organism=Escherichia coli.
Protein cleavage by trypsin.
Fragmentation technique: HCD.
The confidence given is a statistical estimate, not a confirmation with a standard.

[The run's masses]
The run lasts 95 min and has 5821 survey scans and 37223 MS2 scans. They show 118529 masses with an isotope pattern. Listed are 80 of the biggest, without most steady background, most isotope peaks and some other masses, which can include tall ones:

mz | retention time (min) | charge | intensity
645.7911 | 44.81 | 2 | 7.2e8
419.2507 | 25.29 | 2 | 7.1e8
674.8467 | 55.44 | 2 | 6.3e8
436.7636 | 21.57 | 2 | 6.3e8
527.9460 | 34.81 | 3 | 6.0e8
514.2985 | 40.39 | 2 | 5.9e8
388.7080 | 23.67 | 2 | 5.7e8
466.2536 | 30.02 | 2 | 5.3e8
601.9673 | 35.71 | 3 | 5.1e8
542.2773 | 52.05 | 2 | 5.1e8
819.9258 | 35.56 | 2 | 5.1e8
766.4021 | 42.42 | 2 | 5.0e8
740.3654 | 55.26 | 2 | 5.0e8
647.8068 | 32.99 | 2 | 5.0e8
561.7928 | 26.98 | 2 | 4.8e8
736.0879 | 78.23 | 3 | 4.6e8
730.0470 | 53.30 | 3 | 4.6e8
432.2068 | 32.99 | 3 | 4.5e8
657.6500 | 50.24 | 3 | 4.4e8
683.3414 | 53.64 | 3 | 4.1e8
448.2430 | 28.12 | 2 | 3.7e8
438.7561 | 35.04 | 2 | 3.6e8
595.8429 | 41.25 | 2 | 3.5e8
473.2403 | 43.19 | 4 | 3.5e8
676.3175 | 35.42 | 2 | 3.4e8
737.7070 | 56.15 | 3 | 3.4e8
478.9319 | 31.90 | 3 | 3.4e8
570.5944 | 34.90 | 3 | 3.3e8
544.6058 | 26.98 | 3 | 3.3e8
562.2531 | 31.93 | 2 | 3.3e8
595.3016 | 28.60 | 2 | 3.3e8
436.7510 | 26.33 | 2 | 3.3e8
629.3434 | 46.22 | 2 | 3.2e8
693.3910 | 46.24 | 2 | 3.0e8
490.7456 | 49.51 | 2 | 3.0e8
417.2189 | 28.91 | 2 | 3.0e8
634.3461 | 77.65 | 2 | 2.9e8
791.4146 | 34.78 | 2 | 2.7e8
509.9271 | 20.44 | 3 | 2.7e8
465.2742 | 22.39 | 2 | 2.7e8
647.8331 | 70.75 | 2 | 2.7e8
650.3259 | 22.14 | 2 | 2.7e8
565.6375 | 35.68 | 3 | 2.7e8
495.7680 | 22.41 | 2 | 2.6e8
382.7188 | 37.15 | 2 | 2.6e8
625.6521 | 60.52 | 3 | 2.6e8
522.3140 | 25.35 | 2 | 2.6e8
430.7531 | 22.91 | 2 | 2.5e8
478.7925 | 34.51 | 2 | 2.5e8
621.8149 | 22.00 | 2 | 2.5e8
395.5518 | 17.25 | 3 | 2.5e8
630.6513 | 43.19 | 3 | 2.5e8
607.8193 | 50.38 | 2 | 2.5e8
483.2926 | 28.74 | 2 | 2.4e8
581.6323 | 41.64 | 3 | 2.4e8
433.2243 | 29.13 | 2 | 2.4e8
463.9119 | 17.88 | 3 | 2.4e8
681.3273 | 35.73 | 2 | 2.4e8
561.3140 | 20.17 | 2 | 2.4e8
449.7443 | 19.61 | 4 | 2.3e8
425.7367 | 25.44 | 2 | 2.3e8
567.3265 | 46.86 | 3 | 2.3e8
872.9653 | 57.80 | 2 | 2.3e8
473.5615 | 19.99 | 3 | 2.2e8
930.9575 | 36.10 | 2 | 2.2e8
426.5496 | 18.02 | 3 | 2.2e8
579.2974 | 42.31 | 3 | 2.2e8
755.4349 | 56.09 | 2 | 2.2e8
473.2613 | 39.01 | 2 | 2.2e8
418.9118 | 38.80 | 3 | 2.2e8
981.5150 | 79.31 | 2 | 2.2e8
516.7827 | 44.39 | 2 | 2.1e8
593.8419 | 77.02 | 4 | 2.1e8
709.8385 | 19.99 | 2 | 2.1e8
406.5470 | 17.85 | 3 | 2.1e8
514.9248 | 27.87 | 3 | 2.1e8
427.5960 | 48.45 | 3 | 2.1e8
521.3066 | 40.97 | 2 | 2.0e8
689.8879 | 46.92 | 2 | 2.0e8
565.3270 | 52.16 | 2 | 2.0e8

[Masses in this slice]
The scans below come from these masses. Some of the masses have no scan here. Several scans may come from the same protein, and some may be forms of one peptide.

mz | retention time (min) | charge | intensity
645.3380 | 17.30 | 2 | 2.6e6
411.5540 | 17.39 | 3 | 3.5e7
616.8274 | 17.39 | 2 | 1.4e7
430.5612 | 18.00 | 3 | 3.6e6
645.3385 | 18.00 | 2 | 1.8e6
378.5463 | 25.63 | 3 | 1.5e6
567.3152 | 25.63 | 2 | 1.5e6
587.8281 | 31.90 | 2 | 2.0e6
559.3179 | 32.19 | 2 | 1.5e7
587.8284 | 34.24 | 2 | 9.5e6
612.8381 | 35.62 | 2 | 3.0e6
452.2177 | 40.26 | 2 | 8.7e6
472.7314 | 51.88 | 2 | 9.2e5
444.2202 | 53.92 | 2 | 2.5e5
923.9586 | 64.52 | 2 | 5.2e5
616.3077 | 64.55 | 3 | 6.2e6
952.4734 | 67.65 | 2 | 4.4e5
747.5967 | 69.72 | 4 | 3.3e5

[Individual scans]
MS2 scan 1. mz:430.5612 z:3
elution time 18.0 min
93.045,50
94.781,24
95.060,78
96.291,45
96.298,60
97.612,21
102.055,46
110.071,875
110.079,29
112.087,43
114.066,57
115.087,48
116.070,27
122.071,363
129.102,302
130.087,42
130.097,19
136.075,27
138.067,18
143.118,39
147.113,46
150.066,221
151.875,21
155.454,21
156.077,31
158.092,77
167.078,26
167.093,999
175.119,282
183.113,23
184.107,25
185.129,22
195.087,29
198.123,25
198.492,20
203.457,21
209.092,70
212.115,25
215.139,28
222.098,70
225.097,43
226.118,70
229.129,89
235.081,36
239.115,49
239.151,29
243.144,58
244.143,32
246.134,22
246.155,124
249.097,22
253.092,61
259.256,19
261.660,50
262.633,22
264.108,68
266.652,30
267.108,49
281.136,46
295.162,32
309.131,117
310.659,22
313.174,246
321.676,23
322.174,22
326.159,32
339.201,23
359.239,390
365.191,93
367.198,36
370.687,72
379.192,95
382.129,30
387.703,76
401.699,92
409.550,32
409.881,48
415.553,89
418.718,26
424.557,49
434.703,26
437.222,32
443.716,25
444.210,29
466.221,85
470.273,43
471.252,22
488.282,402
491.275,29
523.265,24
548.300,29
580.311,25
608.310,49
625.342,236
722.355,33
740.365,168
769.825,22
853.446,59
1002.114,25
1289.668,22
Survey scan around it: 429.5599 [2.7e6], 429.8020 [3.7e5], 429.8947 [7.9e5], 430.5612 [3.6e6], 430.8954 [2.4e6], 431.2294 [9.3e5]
Assignments:
175.119  y1
246.155  y2
359.239  y3
488.282  y4
625.342  y5
313.174  y5^2
740.365  y6
370.687  y6^2
853.446  y7
491.275  y8^2
548.300  y9^2
195.087  b1
309.131  b2
437.222  b3
401.699  b6^2
466.221  b7^2
158.092  y1-17
229.129  y2-17
470.273  y4-18
471.252  y4-17
608.310  y5-17
722.355  y6-18
418.718  y7-17^2
266.652  b4-18^2
167.093  a1
281.136  a2
424.557  p-18^3
1289.668  p
185.129  int. IA
225.097  int. DH-28
239.115  int. HE-28
243.144  int. NK
249.097  int. HE-18
253.092  int. DH
267.108  int. HE
102.055  Imm-E
110.071  Imm-H
112.087  Imm-R-17
Sequence: (cam)-HNKLDHEIAR [0.60] / H(cam)NKLDHEIAR [0.30]
Positional isomers that this scan does not fully resolve.
From: Uncharacterized protein YdcH (ydcH, P0ACW6)

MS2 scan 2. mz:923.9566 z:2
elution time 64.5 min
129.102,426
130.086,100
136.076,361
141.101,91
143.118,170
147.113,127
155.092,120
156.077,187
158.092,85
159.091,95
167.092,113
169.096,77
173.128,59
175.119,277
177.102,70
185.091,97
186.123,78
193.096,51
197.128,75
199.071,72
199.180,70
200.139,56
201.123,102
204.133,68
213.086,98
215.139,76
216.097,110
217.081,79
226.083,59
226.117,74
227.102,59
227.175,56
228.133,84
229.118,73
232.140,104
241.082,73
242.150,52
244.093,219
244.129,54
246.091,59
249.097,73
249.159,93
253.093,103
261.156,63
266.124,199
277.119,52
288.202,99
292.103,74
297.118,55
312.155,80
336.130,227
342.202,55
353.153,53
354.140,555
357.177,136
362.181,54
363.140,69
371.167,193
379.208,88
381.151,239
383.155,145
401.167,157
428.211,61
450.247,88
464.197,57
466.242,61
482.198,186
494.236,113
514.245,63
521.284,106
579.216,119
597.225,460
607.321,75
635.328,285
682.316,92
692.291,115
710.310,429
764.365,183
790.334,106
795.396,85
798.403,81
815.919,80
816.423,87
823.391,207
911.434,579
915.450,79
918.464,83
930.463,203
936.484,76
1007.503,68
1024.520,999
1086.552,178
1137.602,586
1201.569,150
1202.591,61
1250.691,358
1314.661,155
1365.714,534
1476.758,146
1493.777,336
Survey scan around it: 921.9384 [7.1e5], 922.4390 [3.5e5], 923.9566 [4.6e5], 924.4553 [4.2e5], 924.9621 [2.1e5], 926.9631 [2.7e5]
Assignments:
175.119  y1
232.140  y2
379.208  y3
450.247  y4
521.284  y5
635.328  y6
764.365  y7
911.434  y8
1024.520  y9
1137.602  y10
1250.691  y11
1365.714  y12
1493.777  y13
815.919  y14^2
217.081  b2
354.140  b3
482.198  b4
597.225  b5
710.310  b6
823.391  b7
936.484  b8
158.092  y1-17
362.181  y3-17
1007.503  y9-17
1476.758  y13-17
199.071  b2-18
336.130  b3-18
579.216  b5-18
692.291  b6-18
918.464  b8-18
682.316  a6
795.396  a7
915.450  p-17^2
199.180  int. LI-28
201.123  int. DL-28
216.097  int. QD-28
227.175  int. LI
229.118  int. DL
244.093  int. QD
253.093  int. DH
266.124  int. HQ
277.119  int. FE
342.202  int. DLI
357.177  int. QDL
381.151  int. DHQ
494.236  int. HQDL
816.423  y14^2+i
Sequence: TDHQDLIIFENAAFGR [0.99]
From: Polyamine aminopropyltransferase (speE, P66834)

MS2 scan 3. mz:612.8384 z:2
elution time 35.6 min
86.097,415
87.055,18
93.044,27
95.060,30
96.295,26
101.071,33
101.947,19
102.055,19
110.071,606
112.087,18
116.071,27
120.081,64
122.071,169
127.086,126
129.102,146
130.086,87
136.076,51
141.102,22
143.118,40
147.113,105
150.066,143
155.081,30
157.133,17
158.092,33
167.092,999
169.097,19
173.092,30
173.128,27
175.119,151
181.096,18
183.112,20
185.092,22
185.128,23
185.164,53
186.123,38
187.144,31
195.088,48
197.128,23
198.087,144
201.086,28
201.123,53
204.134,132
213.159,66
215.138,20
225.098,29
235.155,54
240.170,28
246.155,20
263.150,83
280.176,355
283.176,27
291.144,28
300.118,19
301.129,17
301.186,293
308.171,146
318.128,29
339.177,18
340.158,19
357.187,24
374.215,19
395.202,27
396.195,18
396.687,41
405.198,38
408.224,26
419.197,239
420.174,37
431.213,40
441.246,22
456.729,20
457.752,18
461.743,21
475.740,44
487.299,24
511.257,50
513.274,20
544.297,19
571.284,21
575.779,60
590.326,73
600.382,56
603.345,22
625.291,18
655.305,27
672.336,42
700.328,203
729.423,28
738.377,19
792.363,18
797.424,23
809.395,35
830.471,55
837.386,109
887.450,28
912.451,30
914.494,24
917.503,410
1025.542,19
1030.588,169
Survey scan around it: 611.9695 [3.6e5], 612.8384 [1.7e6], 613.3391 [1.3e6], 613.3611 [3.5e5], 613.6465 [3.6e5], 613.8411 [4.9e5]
Assignments:
175.119  y1
246.155  y2
374.215  y3
487.299  y4
600.382  y5
729.423  y6
830.471  y7
917.503  y8
1030.588  y9
308.171  b2
395.202  b3
625.291  b5
738.377  b6
158.092  y1-17
357.187  y3-17
167.092  a1
280.176  a2
173.128  int. LS-28
183.112  int. LS-18
201.123  int. LS
300.118  int. STE-18
318.128  int. STE
431.213  int. LSTE
86.097  Imm-L/I
101.071  Imm-Q
102.055  Imm-E
110.071  Imm-H
112.087  Imm-R-17
Sequence: H(cam)LSTEIIQAR [0.50] / (cam)-HLSTEIIQAR [0.40]
Positional isomers that this scan does not fully resolve.
From: Polyamine aminopropyltransferase (speE, P66834)

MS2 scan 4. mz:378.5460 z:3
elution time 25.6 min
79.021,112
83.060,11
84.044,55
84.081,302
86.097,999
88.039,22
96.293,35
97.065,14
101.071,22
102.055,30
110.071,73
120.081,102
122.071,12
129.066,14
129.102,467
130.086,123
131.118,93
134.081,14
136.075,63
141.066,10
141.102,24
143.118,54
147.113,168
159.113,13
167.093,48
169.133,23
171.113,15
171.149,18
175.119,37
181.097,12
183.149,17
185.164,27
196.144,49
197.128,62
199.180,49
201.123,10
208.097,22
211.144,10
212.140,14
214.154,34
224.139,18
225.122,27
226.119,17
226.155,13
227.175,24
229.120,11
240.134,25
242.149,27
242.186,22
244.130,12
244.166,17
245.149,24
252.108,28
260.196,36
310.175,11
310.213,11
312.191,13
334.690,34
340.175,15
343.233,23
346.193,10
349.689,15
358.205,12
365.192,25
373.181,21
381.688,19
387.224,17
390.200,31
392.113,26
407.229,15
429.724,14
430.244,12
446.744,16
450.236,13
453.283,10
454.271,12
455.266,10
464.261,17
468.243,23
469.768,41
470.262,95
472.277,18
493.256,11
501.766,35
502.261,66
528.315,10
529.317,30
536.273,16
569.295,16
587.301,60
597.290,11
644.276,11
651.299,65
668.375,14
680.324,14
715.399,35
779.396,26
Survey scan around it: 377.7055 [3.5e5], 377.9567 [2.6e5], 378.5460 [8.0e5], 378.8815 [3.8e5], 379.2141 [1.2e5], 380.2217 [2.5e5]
Assignments:
147.113  y1
260.196  y2
407.229  y3
536.273  y4
651.299  y5
779.396  y6
390.200  y6^2
446.744  y7^2
242.149  b2
129.102  y1-18
130.086  y1-17
242.186  y2-18
343.233  y3-64
472.277  y4-64
587.301  y5-64
715.399  y6-64
358.205  y6-64^2
381.688  y6-17^2
501.766  y8-18^2
502.261  y8-17^2
224.139  b2-18
225.122  b2-17
214.154  a2
392.113  int. DEM(ox)
84.044  Imm-E-18
84.081  Imm-K-17
86.097  Imm-L/I
88.039  Imm-D
101.071  Imm-Q
102.055  Imm-E
Sequence: LQLKDEM(ox)LK [0.99]
From: Uncharacterized protein YdcH (ydcH, P0ACW6)

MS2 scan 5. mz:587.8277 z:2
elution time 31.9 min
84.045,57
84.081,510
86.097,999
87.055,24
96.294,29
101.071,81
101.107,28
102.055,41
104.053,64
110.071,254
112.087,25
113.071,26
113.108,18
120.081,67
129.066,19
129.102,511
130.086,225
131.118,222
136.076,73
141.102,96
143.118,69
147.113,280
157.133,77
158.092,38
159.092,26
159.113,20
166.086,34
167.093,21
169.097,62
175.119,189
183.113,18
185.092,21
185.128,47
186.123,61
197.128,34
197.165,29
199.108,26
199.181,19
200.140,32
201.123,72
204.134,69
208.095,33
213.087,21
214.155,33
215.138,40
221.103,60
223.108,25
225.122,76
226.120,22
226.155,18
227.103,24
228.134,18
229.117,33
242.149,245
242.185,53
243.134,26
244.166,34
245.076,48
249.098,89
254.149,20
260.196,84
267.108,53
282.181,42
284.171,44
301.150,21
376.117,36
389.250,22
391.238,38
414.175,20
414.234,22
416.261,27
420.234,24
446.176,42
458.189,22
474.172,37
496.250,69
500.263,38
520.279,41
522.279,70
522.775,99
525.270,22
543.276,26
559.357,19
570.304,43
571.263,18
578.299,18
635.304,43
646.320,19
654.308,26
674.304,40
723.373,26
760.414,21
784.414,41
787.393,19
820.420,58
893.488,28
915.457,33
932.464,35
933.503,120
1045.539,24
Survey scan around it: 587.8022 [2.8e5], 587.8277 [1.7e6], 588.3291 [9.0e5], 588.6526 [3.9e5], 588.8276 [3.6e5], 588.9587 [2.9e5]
Compared with scan 4, the neutral mass is about 41.02 Da heavier. Shared peaks include scan 4's b2, y1 and y2. Moved by the same mass: scan 4's y6 to 820.420.
Assignments:
147.113  y1
260.196  y2
391.238  y3
520.279  y4
635.304  y5
820.420  y6
933.503  y7
242.149  b2
784.414  b6
915.457  b7
129.102  y1-18
130.086  y1-17
242.185  y2-18
522.279  y8-18^2
522.775  y8-17^2
225.122  b2-17
214.155  a2
376.117  int. DEM
414.234  int. LK(cam)D
543.276  int. LK(cam)DE
84.045  Imm-E-18
84.081  Imm-K-17
86.097  Imm-L/I
101.071  Imm-Q
101.107  Imm-K
102.055  Imm-E
104.053  Imm-M
Sequence: LQLK(cam)DEMLK [0.75]
From: Uncharacterized protein YdcH (ydcH, P0ACW6), if the peptide is right

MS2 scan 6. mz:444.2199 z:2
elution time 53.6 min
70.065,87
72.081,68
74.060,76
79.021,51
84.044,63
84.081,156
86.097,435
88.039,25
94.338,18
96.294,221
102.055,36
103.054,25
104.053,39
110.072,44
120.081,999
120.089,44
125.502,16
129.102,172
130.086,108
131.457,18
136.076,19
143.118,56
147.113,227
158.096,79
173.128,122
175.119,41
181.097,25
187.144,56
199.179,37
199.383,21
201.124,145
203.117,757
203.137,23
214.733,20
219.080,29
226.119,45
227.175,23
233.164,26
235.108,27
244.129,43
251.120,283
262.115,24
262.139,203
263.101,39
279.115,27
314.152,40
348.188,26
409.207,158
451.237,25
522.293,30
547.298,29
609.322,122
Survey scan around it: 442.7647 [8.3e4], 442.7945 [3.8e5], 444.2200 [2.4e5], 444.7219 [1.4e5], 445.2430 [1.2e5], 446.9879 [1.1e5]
Assignments:
147.113  y1
262.139  y2
409.207  y3
522.293  y4
609.322  y5
279.115  b2
129.102  y1-18
130.086  y1-17
244.129  y2-18
251.120  a2
173.128  int. SL-28
201.124  int. SL
219.080  int. MS
235.108  int. FD-28
263.101  int. FD
348.188  int. SLF
84.081  Imm-K-17
86.097  Imm-L/I
88.039  Imm-D
104.053  Imm-M
120.081  Imm-F
Sequence: FMSLFDK [0.99]
From: Uncharacterized protein YdcH (ydcH, P0ACW6)

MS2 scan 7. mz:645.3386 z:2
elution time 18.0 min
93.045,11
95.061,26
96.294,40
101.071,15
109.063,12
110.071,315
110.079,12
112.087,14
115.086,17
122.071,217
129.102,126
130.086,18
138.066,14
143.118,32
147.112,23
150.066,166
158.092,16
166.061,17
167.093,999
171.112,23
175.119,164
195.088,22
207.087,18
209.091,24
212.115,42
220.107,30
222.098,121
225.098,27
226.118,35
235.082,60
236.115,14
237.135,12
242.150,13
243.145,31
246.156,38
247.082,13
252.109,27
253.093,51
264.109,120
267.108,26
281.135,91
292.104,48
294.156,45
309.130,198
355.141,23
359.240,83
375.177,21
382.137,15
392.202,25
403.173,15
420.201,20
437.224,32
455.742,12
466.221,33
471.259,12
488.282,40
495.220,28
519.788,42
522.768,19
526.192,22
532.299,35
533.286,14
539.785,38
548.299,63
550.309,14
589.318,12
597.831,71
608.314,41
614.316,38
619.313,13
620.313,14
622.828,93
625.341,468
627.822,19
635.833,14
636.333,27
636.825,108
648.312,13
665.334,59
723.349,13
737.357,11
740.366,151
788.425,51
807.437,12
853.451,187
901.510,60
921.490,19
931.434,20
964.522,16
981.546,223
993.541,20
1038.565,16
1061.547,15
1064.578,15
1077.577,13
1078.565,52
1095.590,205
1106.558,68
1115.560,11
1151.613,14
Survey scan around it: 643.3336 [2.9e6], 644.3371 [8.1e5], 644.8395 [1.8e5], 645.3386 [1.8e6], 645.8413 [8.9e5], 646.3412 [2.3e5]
Assignments:
175.119  y1
246.156  y2
359.240  y3
488.282  y4
625.341  y5
740.366  y6
853.451  y7
981.546  y8
1095.590  y9
548.299  y9^2
309.130  b2
437.224  b3
550.309  b4
665.334  b5
931.434  b7
466.221  b7^2
522.768  b8^2
1115.560  b9
158.092  y1-17
471.259  y4-17
608.314  y5-17
964.522  y8-17
1077.577  y9-18
1078.565  y9-17
539.785  y9-17^2
292.104  b2-17
420.201  b3-17
532.299  b4-18
533.286  b4-17
648.312  b5-17
167.093  a1
281.135  a2
636.333  p-18^2
636.825  p-17^2
225.098  int. DH-28
243.145  int. NK
253.093  int. DH
267.108  int. HE
382.137  int. DHE
495.220  int. LDHE
110.071  Imm-H
112.087  Imm-R-17
Sequence: H(cam)NKLDHEIAR [0.70] / (cam)-HNKLDHEIAR [0.20]
Positional isomers that this scan does not fully resolve.
From: Uncharacterized protein YdcH (ydcH, P0ACW6)

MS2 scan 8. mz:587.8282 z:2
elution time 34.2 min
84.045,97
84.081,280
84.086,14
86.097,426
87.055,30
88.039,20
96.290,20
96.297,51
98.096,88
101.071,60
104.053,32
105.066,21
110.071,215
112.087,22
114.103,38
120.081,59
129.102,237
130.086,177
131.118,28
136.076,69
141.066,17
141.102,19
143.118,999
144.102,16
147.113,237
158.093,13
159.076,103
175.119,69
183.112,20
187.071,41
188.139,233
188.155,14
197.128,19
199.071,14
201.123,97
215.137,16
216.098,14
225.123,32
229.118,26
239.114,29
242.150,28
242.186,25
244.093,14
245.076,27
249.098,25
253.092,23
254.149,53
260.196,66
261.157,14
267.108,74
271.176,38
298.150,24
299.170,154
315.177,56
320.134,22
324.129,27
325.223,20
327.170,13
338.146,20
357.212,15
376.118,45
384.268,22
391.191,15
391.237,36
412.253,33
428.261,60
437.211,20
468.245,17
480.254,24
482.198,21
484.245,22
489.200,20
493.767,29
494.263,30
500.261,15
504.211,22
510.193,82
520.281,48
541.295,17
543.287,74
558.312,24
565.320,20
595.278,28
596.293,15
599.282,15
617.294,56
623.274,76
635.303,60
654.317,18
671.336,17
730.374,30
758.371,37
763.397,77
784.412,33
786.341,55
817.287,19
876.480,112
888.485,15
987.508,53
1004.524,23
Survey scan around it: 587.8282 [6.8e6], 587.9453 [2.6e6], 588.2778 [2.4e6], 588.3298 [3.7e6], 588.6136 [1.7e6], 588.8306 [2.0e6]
Assignments:
147.113  y1
260.196  y2
391.237  y3
520.281  y4
635.303  y5
763.397  y6
876.480  y7
299.170  b2
412.253  b3
784.412  b6
129.102  y1-18
130.086  y1-17
242.186  y2-18
617.294  y5-18
987.508  y8-17
493.767  y8-18^2
494.263  y8-17^2
143.118  a1
271.176  a2
242.150  int. QL
245.076  int. DE
357.212  int. LKD
376.118  int. DEM
489.200  int. DEML
504.211  int. KDEM
84.045  Imm-E-18
84.081  Imm-K-17
86.097  Imm-L/I
88.039  Imm-D
101.071  Imm-Q
104.053  Imm-M
Sequence: (cam)-LQLKDEMLK [0.75]
From: Uncharacterized protein YdcH (ydcH, P0ACW6), if the peptide is right

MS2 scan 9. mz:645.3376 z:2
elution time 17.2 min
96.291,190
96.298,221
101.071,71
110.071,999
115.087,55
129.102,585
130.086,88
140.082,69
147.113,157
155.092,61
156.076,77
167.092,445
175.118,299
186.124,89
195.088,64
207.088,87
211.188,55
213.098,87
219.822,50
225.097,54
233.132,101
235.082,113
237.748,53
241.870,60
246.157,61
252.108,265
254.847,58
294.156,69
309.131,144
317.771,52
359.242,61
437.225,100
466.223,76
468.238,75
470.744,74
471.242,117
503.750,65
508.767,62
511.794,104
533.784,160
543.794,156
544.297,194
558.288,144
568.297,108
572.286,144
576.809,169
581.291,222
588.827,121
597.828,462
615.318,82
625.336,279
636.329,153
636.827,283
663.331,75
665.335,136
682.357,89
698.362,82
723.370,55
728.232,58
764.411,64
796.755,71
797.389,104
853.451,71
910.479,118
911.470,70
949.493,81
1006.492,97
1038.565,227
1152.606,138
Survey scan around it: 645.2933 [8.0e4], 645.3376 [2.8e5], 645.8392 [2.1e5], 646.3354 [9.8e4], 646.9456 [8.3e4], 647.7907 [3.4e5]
Assignments:
175.118  y1
246.157  y2
359.242  y3
625.336  y5
853.451  y7
1038.565  y8
1152.606  y9
576.809  y9^2
252.108  b2
437.225  b3
665.335  b5
466.223  b7^2
558.288  b9^2
568.297  y9-17^2
235.082  b2-17
636.329  p-18^2
636.827  p-17^2
110.071  Imm-H
Sequence: HNK(cam)LDHEIAR [0.50] / HNKLD(cam)HEIAR [0.20]
Positional isomers that this scan does not fully resolve.
From: Uncharacterized protein YdcH (ydcH, P0ACW6), if the peptide is right

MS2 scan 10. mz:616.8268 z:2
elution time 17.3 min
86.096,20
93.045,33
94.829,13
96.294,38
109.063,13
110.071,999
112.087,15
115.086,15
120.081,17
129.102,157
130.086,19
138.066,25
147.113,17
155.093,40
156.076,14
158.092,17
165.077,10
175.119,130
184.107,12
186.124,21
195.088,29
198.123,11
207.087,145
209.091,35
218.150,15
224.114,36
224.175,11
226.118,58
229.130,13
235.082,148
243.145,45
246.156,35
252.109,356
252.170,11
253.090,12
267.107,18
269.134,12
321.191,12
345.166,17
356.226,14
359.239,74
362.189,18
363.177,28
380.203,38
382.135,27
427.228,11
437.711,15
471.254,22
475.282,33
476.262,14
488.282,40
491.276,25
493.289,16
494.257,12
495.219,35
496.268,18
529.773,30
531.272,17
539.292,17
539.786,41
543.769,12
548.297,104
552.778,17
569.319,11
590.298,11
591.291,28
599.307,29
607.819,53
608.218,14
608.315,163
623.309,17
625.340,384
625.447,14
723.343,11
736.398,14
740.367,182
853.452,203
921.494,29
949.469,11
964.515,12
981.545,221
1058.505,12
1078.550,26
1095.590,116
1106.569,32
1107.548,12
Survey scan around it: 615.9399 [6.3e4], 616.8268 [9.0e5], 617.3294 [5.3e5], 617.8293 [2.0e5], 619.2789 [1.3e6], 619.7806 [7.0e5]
Assignments:
175.119  y1
246.156  y2
359.239  y3
488.282  y4
625.340  y5
740.367  y6
853.452  y7
427.228  y7^2
981.545  y8
491.276  y8^2
1095.590  y9
548.297  y9^2
252.109  b2
380.203  b3
493.289  b4
608.315  b5
437.711  b7^2
494.257  b8^2
529.773  b9^2
158.092  y1-17
229.130  y2-17
471.254  y4-17
723.343  y6-17
964.515  y8-17
539.292  y9-18^2
539.786  y9-17^2
235.082  b2-17
362.189  b3-18
363.177  b3-17
476.262  b4-17
590.298  b5-18
591.291  b5-17
224.114  a2
607.819  p-18^2
243.145  int. NK
267.107  int. HE
356.226  int. NKL
382.135  int. DHE
495.219  int. LDHE
86.096  Imm-L/I
110.071  Imm-H
112.087  Imm-R-17
Sequence: HNKLDHEIAR [0.99]
From: Uncharacterized protein YdcH (ydcH, P0ACW6)

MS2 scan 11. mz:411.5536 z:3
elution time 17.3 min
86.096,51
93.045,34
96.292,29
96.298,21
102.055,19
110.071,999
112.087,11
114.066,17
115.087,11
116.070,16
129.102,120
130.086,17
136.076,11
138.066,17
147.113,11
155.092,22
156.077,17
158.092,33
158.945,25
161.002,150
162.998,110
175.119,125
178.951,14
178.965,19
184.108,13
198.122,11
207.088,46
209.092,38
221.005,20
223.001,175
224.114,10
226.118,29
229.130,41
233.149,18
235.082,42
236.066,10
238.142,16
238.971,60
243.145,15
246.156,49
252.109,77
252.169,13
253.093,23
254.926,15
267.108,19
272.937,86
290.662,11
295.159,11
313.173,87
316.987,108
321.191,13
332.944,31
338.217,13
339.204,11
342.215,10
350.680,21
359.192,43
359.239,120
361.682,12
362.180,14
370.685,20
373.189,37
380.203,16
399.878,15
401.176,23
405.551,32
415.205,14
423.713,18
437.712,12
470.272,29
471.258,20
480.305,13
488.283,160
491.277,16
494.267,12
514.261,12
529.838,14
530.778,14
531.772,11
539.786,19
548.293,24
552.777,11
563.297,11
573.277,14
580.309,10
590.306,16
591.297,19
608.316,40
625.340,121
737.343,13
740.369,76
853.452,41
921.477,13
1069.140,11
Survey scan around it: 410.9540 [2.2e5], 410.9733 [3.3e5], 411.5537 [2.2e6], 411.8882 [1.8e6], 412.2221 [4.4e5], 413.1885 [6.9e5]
The same neutral mass as scan 10, at another charge and at about the same time. The peaks in common include that scan's y2, y3, y4, y5, y6, y7, y8^2 and y9^2.
Assignments:
175.119  y1
246.156  y2
359.239  y3
488.283  y4
625.340  y5
313.173  y5^2
740.369  y6
370.685  y6^2
853.452  y7
491.277  y8^2
548.293  y9^2
252.109  b2
380.203  b3
608.316  b5
373.189  b6^2
437.712  b7^2
158.092  y1-17
229.130  y2-17
342.215  y3-17
470.272  y4-18
471.258  y4-17
361.682  y6-18^2
539.786  y9-17^2
235.082  b2-17
238.142  b4-18^2
590.306  b5-18
224.114  a2
405.551  p-18^3
243.145  int. NK
253.093  int. DH
267.108  int. HE
86.096  Imm-L/I
102.055  Imm-E
110.071  Imm-H
112.087  Imm-R-17
Sequence: HNKLDHEIAR [0.99]
From: Uncharacterized protein YdcH (ydcH, P0ACW6)

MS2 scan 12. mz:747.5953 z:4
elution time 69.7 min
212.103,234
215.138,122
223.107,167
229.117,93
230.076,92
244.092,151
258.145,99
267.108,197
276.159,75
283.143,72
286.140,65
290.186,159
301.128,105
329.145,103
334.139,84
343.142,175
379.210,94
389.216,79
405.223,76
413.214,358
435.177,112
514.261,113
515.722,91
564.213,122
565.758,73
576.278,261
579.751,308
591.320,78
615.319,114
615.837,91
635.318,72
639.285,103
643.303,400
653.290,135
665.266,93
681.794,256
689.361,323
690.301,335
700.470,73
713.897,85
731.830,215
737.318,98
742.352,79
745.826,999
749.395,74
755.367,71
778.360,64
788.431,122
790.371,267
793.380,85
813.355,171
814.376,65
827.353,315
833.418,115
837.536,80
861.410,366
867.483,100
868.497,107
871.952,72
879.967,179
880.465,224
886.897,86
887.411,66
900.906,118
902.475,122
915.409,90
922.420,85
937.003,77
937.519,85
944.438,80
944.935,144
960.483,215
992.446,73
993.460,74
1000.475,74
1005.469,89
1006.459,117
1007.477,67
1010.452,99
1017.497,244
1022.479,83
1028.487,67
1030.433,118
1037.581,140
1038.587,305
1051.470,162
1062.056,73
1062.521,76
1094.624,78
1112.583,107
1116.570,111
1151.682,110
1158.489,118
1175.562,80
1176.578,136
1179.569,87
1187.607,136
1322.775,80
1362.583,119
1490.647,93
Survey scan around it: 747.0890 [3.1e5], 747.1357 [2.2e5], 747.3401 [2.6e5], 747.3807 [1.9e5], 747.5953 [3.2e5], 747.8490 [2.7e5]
Assignments:
276.159  y2
413.214  y3
576.278  y4
689.361  y5
788.431  y6
902.475  y7
1017.497  y8
1116.570  y9
1187.607  y10
435.177  b3
564.213  b4
665.266  b5
778.360  b6
915.409  b7
1030.433  b8
515.722  b8^2
1158.489  b9
579.751  b9^2
653.290  b10^2
1362.583  b11
681.794  b11^2
1490.647  b12
745.826  b12^2
827.353  b13^2
900.906  b14^2
258.145  y2-18
1000.475  y8-17
1028.487  y17-17^2
737.318  b12-17^2
887.411  a7
286.140  int. AVD
329.145  int. VDN
Sequence: (pyro)-QWHETLHDQFGQYFAVDNVLYHEK [0.90]
From: Polyamine aminopropyltransferase (speE, P66834)

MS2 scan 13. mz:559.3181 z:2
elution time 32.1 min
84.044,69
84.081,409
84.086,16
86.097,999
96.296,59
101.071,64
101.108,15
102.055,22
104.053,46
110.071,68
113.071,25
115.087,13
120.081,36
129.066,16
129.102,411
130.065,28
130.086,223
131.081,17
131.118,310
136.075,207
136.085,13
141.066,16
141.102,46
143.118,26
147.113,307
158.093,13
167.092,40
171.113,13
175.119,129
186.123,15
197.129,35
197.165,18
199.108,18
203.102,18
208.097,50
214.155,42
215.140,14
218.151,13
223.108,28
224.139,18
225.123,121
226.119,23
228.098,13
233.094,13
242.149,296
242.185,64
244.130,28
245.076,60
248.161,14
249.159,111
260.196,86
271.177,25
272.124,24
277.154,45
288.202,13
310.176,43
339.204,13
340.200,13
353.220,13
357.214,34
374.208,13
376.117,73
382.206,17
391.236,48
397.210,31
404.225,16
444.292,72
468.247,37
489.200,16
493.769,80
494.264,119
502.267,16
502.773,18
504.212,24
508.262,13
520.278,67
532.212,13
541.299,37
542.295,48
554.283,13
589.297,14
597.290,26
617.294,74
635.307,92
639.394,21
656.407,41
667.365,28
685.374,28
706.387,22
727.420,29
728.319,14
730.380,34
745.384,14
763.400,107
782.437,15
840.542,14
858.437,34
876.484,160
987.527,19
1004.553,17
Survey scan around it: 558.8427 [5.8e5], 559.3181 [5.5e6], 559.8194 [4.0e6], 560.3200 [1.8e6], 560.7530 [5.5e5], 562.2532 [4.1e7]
Relative to scan 4, this peptide measures about 15.99 Da lighter. Recurring here: that scan's b2, y1 and y2. Moved by the same mass, divided by the ion's charge: that scan's y3 to 391.236, y4 to 520.278, y5 to 635.307, y6 to 763.400, y6^2 to 382.206.
Assignments:
147.113  y1
260.196  y2
391.236  y3
520.278  y4
635.307  y5
763.400  y6
382.206  y6^2
876.484  y7
502.773  y8^2
242.149  b2
858.437  b7
129.102  y1-18
130.086  y1-17
242.185  y2-18
374.208  y3-17
502.267  y4-18
617.294  y5-18
745.384  y6-18
493.769  y8-18^2
494.264  y8-17^2
224.139  b2-18
225.123  b2-17
214.155  a2
244.130  int. KD
245.076  int. DE
357.214  int. LKD
376.117  int. DEM
489.200  int. DEML
504.212  int. KDEM
84.044  Imm-E-18
84.081  Imm-K-17
86.097  Imm-L/I
101.071  Imm-Q
101.108  Imm-K
102.055  Imm-E
104.053  Imm-M
Sequence: LQLKDEMLK [0.99]
From: Uncharacterized protein YdcH (ydcH, P0ACW6)

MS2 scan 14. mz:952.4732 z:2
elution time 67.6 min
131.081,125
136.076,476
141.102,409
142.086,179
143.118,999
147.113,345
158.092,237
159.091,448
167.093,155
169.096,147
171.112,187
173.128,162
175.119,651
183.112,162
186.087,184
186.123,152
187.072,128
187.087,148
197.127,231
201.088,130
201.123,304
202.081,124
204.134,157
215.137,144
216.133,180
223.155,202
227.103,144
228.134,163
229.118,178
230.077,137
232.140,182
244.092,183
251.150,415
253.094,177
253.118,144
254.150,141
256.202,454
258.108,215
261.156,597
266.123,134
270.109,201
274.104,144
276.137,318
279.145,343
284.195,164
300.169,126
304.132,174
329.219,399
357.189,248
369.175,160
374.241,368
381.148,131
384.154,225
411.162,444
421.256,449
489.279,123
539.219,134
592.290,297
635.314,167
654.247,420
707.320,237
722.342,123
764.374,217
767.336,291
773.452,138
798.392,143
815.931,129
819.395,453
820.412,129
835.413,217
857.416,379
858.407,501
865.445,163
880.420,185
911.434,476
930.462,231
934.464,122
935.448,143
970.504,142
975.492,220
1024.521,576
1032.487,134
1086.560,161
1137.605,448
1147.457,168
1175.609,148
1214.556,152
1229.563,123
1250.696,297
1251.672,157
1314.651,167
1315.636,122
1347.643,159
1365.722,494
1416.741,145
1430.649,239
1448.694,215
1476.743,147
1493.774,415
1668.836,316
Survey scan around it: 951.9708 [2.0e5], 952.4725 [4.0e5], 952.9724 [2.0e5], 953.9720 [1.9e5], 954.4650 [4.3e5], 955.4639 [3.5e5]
Against scan 2, this peptide measures about 57.03 Da heavier. The peaks in common include scan 2's y7, y8, y9, y10, y11, y12, y13 and y14^2. Moved by the same mass: that scan's b3 to 411.162, b4 to 539.219, b5 to 654.247, b6 to 767.336, b7 to 880.420.
Assignments:
175.119  y1
232.140  y2
764.374  y7
911.434  y8
1024.521  y9
1137.605  y10
1250.696  y11
1365.722  y12
1493.774  y13
815.931  y14^2
274.104  b2
411.162  b3
539.219  b4
654.247  b5
767.336  b6
880.420  b7
158.092  y1-17
1476.743  y13-17
975.492  b8-18
131.081  a1
374.241  int. IIF
Sequence: (cam)-TDHQDLIIFENAAFGR [0.70]
From: Polyamine aminopropyltransferase (speE, P66834), if the peptide is right

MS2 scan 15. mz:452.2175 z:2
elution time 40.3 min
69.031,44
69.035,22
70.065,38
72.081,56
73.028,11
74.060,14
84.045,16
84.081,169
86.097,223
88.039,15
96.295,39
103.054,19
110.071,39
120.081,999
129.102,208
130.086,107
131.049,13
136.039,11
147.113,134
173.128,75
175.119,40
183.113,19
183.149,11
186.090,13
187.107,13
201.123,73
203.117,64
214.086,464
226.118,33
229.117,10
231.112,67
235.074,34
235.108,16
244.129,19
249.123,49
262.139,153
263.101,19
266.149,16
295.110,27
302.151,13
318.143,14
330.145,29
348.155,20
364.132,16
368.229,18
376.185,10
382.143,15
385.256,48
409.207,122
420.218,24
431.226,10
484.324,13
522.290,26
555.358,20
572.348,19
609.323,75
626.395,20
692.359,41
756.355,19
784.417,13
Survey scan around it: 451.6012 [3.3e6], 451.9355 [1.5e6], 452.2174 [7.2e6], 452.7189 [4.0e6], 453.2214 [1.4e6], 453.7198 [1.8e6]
Relative to scan 6, the neutral mass is about 16.00 Da heavier. Shared peaks include scan 6's y1, y2, y3, y4 and y5. Moved by the same mass: scan 6's b2 to 295.110.
Assignments:
147.113  y1
262.139  y2
409.207  y3
522.290  y4
609.323  y5
756.355  y6
295.110  b2
382.143  b3
129.102  y1-18
130.086  y1-17
244.129  y2-18
692.359  y6-64
231.112  b2-64
318.143  b3-64
364.132  b3-18
431.226  b4-64
420.218  p-64^2
173.128  int. SL-28
183.113  int. SL-18
201.123  int. SL
235.074  int. M(ox)S
235.108  int. FD-28
263.101  int. FD
376.185  int. LFD
84.081  Imm-K-17
86.097  Imm-L/I
88.039  Imm-D
120.081  Imm-F
Sequence: FM(ox)SLFDK [0.99]
From: Uncharacterized protein YdcH (ydcH, P0ACW6)

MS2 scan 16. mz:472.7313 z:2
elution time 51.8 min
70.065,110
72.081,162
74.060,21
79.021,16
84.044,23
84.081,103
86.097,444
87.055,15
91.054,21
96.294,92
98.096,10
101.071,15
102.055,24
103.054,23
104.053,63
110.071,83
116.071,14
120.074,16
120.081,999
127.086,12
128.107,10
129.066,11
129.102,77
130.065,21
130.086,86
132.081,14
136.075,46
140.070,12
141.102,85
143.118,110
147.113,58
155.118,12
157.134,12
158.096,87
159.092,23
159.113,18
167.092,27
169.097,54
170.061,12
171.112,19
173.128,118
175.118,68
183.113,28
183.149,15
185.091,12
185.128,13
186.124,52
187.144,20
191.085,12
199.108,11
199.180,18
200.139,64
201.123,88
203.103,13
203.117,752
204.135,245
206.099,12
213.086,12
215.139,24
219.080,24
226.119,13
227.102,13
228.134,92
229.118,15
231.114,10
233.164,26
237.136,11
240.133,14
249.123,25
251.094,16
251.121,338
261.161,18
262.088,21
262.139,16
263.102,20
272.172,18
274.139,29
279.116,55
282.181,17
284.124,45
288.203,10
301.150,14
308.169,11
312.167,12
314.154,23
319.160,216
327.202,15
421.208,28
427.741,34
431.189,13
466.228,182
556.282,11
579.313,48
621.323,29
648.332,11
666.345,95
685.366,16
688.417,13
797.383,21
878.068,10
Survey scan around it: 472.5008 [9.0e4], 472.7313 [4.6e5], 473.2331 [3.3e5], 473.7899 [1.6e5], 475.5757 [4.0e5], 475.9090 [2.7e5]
Compared with scan 6, the neutral mass is about 57.02 Da heavier. Recurring here: that scan's b2 and y1. Shifted by that mass: that scan's y2 to 319.160, y3 to 466.228, y4 to 579.313, y5 to 666.345.
Assignments:
147.113  y1
319.160  y2
466.228  y3
579.313  y4
666.345  y5
797.383  y6
279.116  b2
129.102  y1-18
130.086  y1-17
301.150  y2-18
648.332  y5-18
251.121  a2
173.128  int. SL-28
183.113  int. SL-18
191.085  int. MS-28
201.123  int. SL
219.080  int. MS
233.164  int. LF-28
261.161  int. LF
84.081  Imm-K-17
86.097  Imm-L/I
104.053  Imm-M
120.081  Imm-F
Sequence: FMSLFD(cam)K [0.75]
From: Uncharacterized protein YdcH (ydcH, P0ACW6), if the peptide is right

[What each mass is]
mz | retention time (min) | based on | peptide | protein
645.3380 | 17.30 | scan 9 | HNK(cam)LDHEIAR (uncertain) | ydcH, if the peptide is right
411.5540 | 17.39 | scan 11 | HNKLDHEIAR | ydcH
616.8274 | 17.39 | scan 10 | HNKLDHEIAR | ydcH
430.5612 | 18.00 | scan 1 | (cam)-HNKLDHEIAR (site uncertain) | ydcH
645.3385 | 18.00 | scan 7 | H(cam)NKLDHEIAR (site uncertain) | ydcH
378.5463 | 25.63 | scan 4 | LQLKDEM(ox)LK | ydcH
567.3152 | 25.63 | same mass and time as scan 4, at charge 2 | LQLKDEM(ox)LK | ydcH
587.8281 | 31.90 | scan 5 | LQLK(cam)DEMLK (uncertain) | ydcH, if the peptide is right
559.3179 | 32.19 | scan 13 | LQLKDEMLK | ydcH
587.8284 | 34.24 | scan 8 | (cam)-LQLKDEMLK (uncertain) | ydcH, if the peptide is right
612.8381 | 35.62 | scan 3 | H(cam)LSTEIIQAR (site uncertain) | speE
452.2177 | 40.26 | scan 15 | FM(ox)SLFDK | ydcH
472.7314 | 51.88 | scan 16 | FMSLFD(cam)K (uncertain) | ydcH, if the peptide is right
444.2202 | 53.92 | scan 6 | FMSLFDK | ydcH
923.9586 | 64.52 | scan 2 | TDHQDLIIFENAAFGR | speE
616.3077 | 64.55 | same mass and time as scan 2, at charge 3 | TDHQDLIIFENAAFGR | speE
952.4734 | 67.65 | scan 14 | (cam)-TDHQDLIIFENAAFGR (uncertain) | speE, if the peptide is right
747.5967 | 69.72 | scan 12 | (pyro)-QWHETLHDQFGQYFAVDNVLYHEK | speE

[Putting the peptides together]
- Scans 1, 4, 6, 7, 10, 11, 13 and 15: 3 peptides of Uncharacterized protein YdcH (ydcH, P0ACW6). These scans cover residues 19-35 and 56-64 of its 74 residues. Scans 5, 8, 9 and 16 may belong here too.
- Scans 2, 3 and 12: 3 peptides of Polyamine aminopropyltransferase (speE, P66834). These scans cover residues 6-45 and 244-253 of its 288 residues. Scan 14 may belong here too.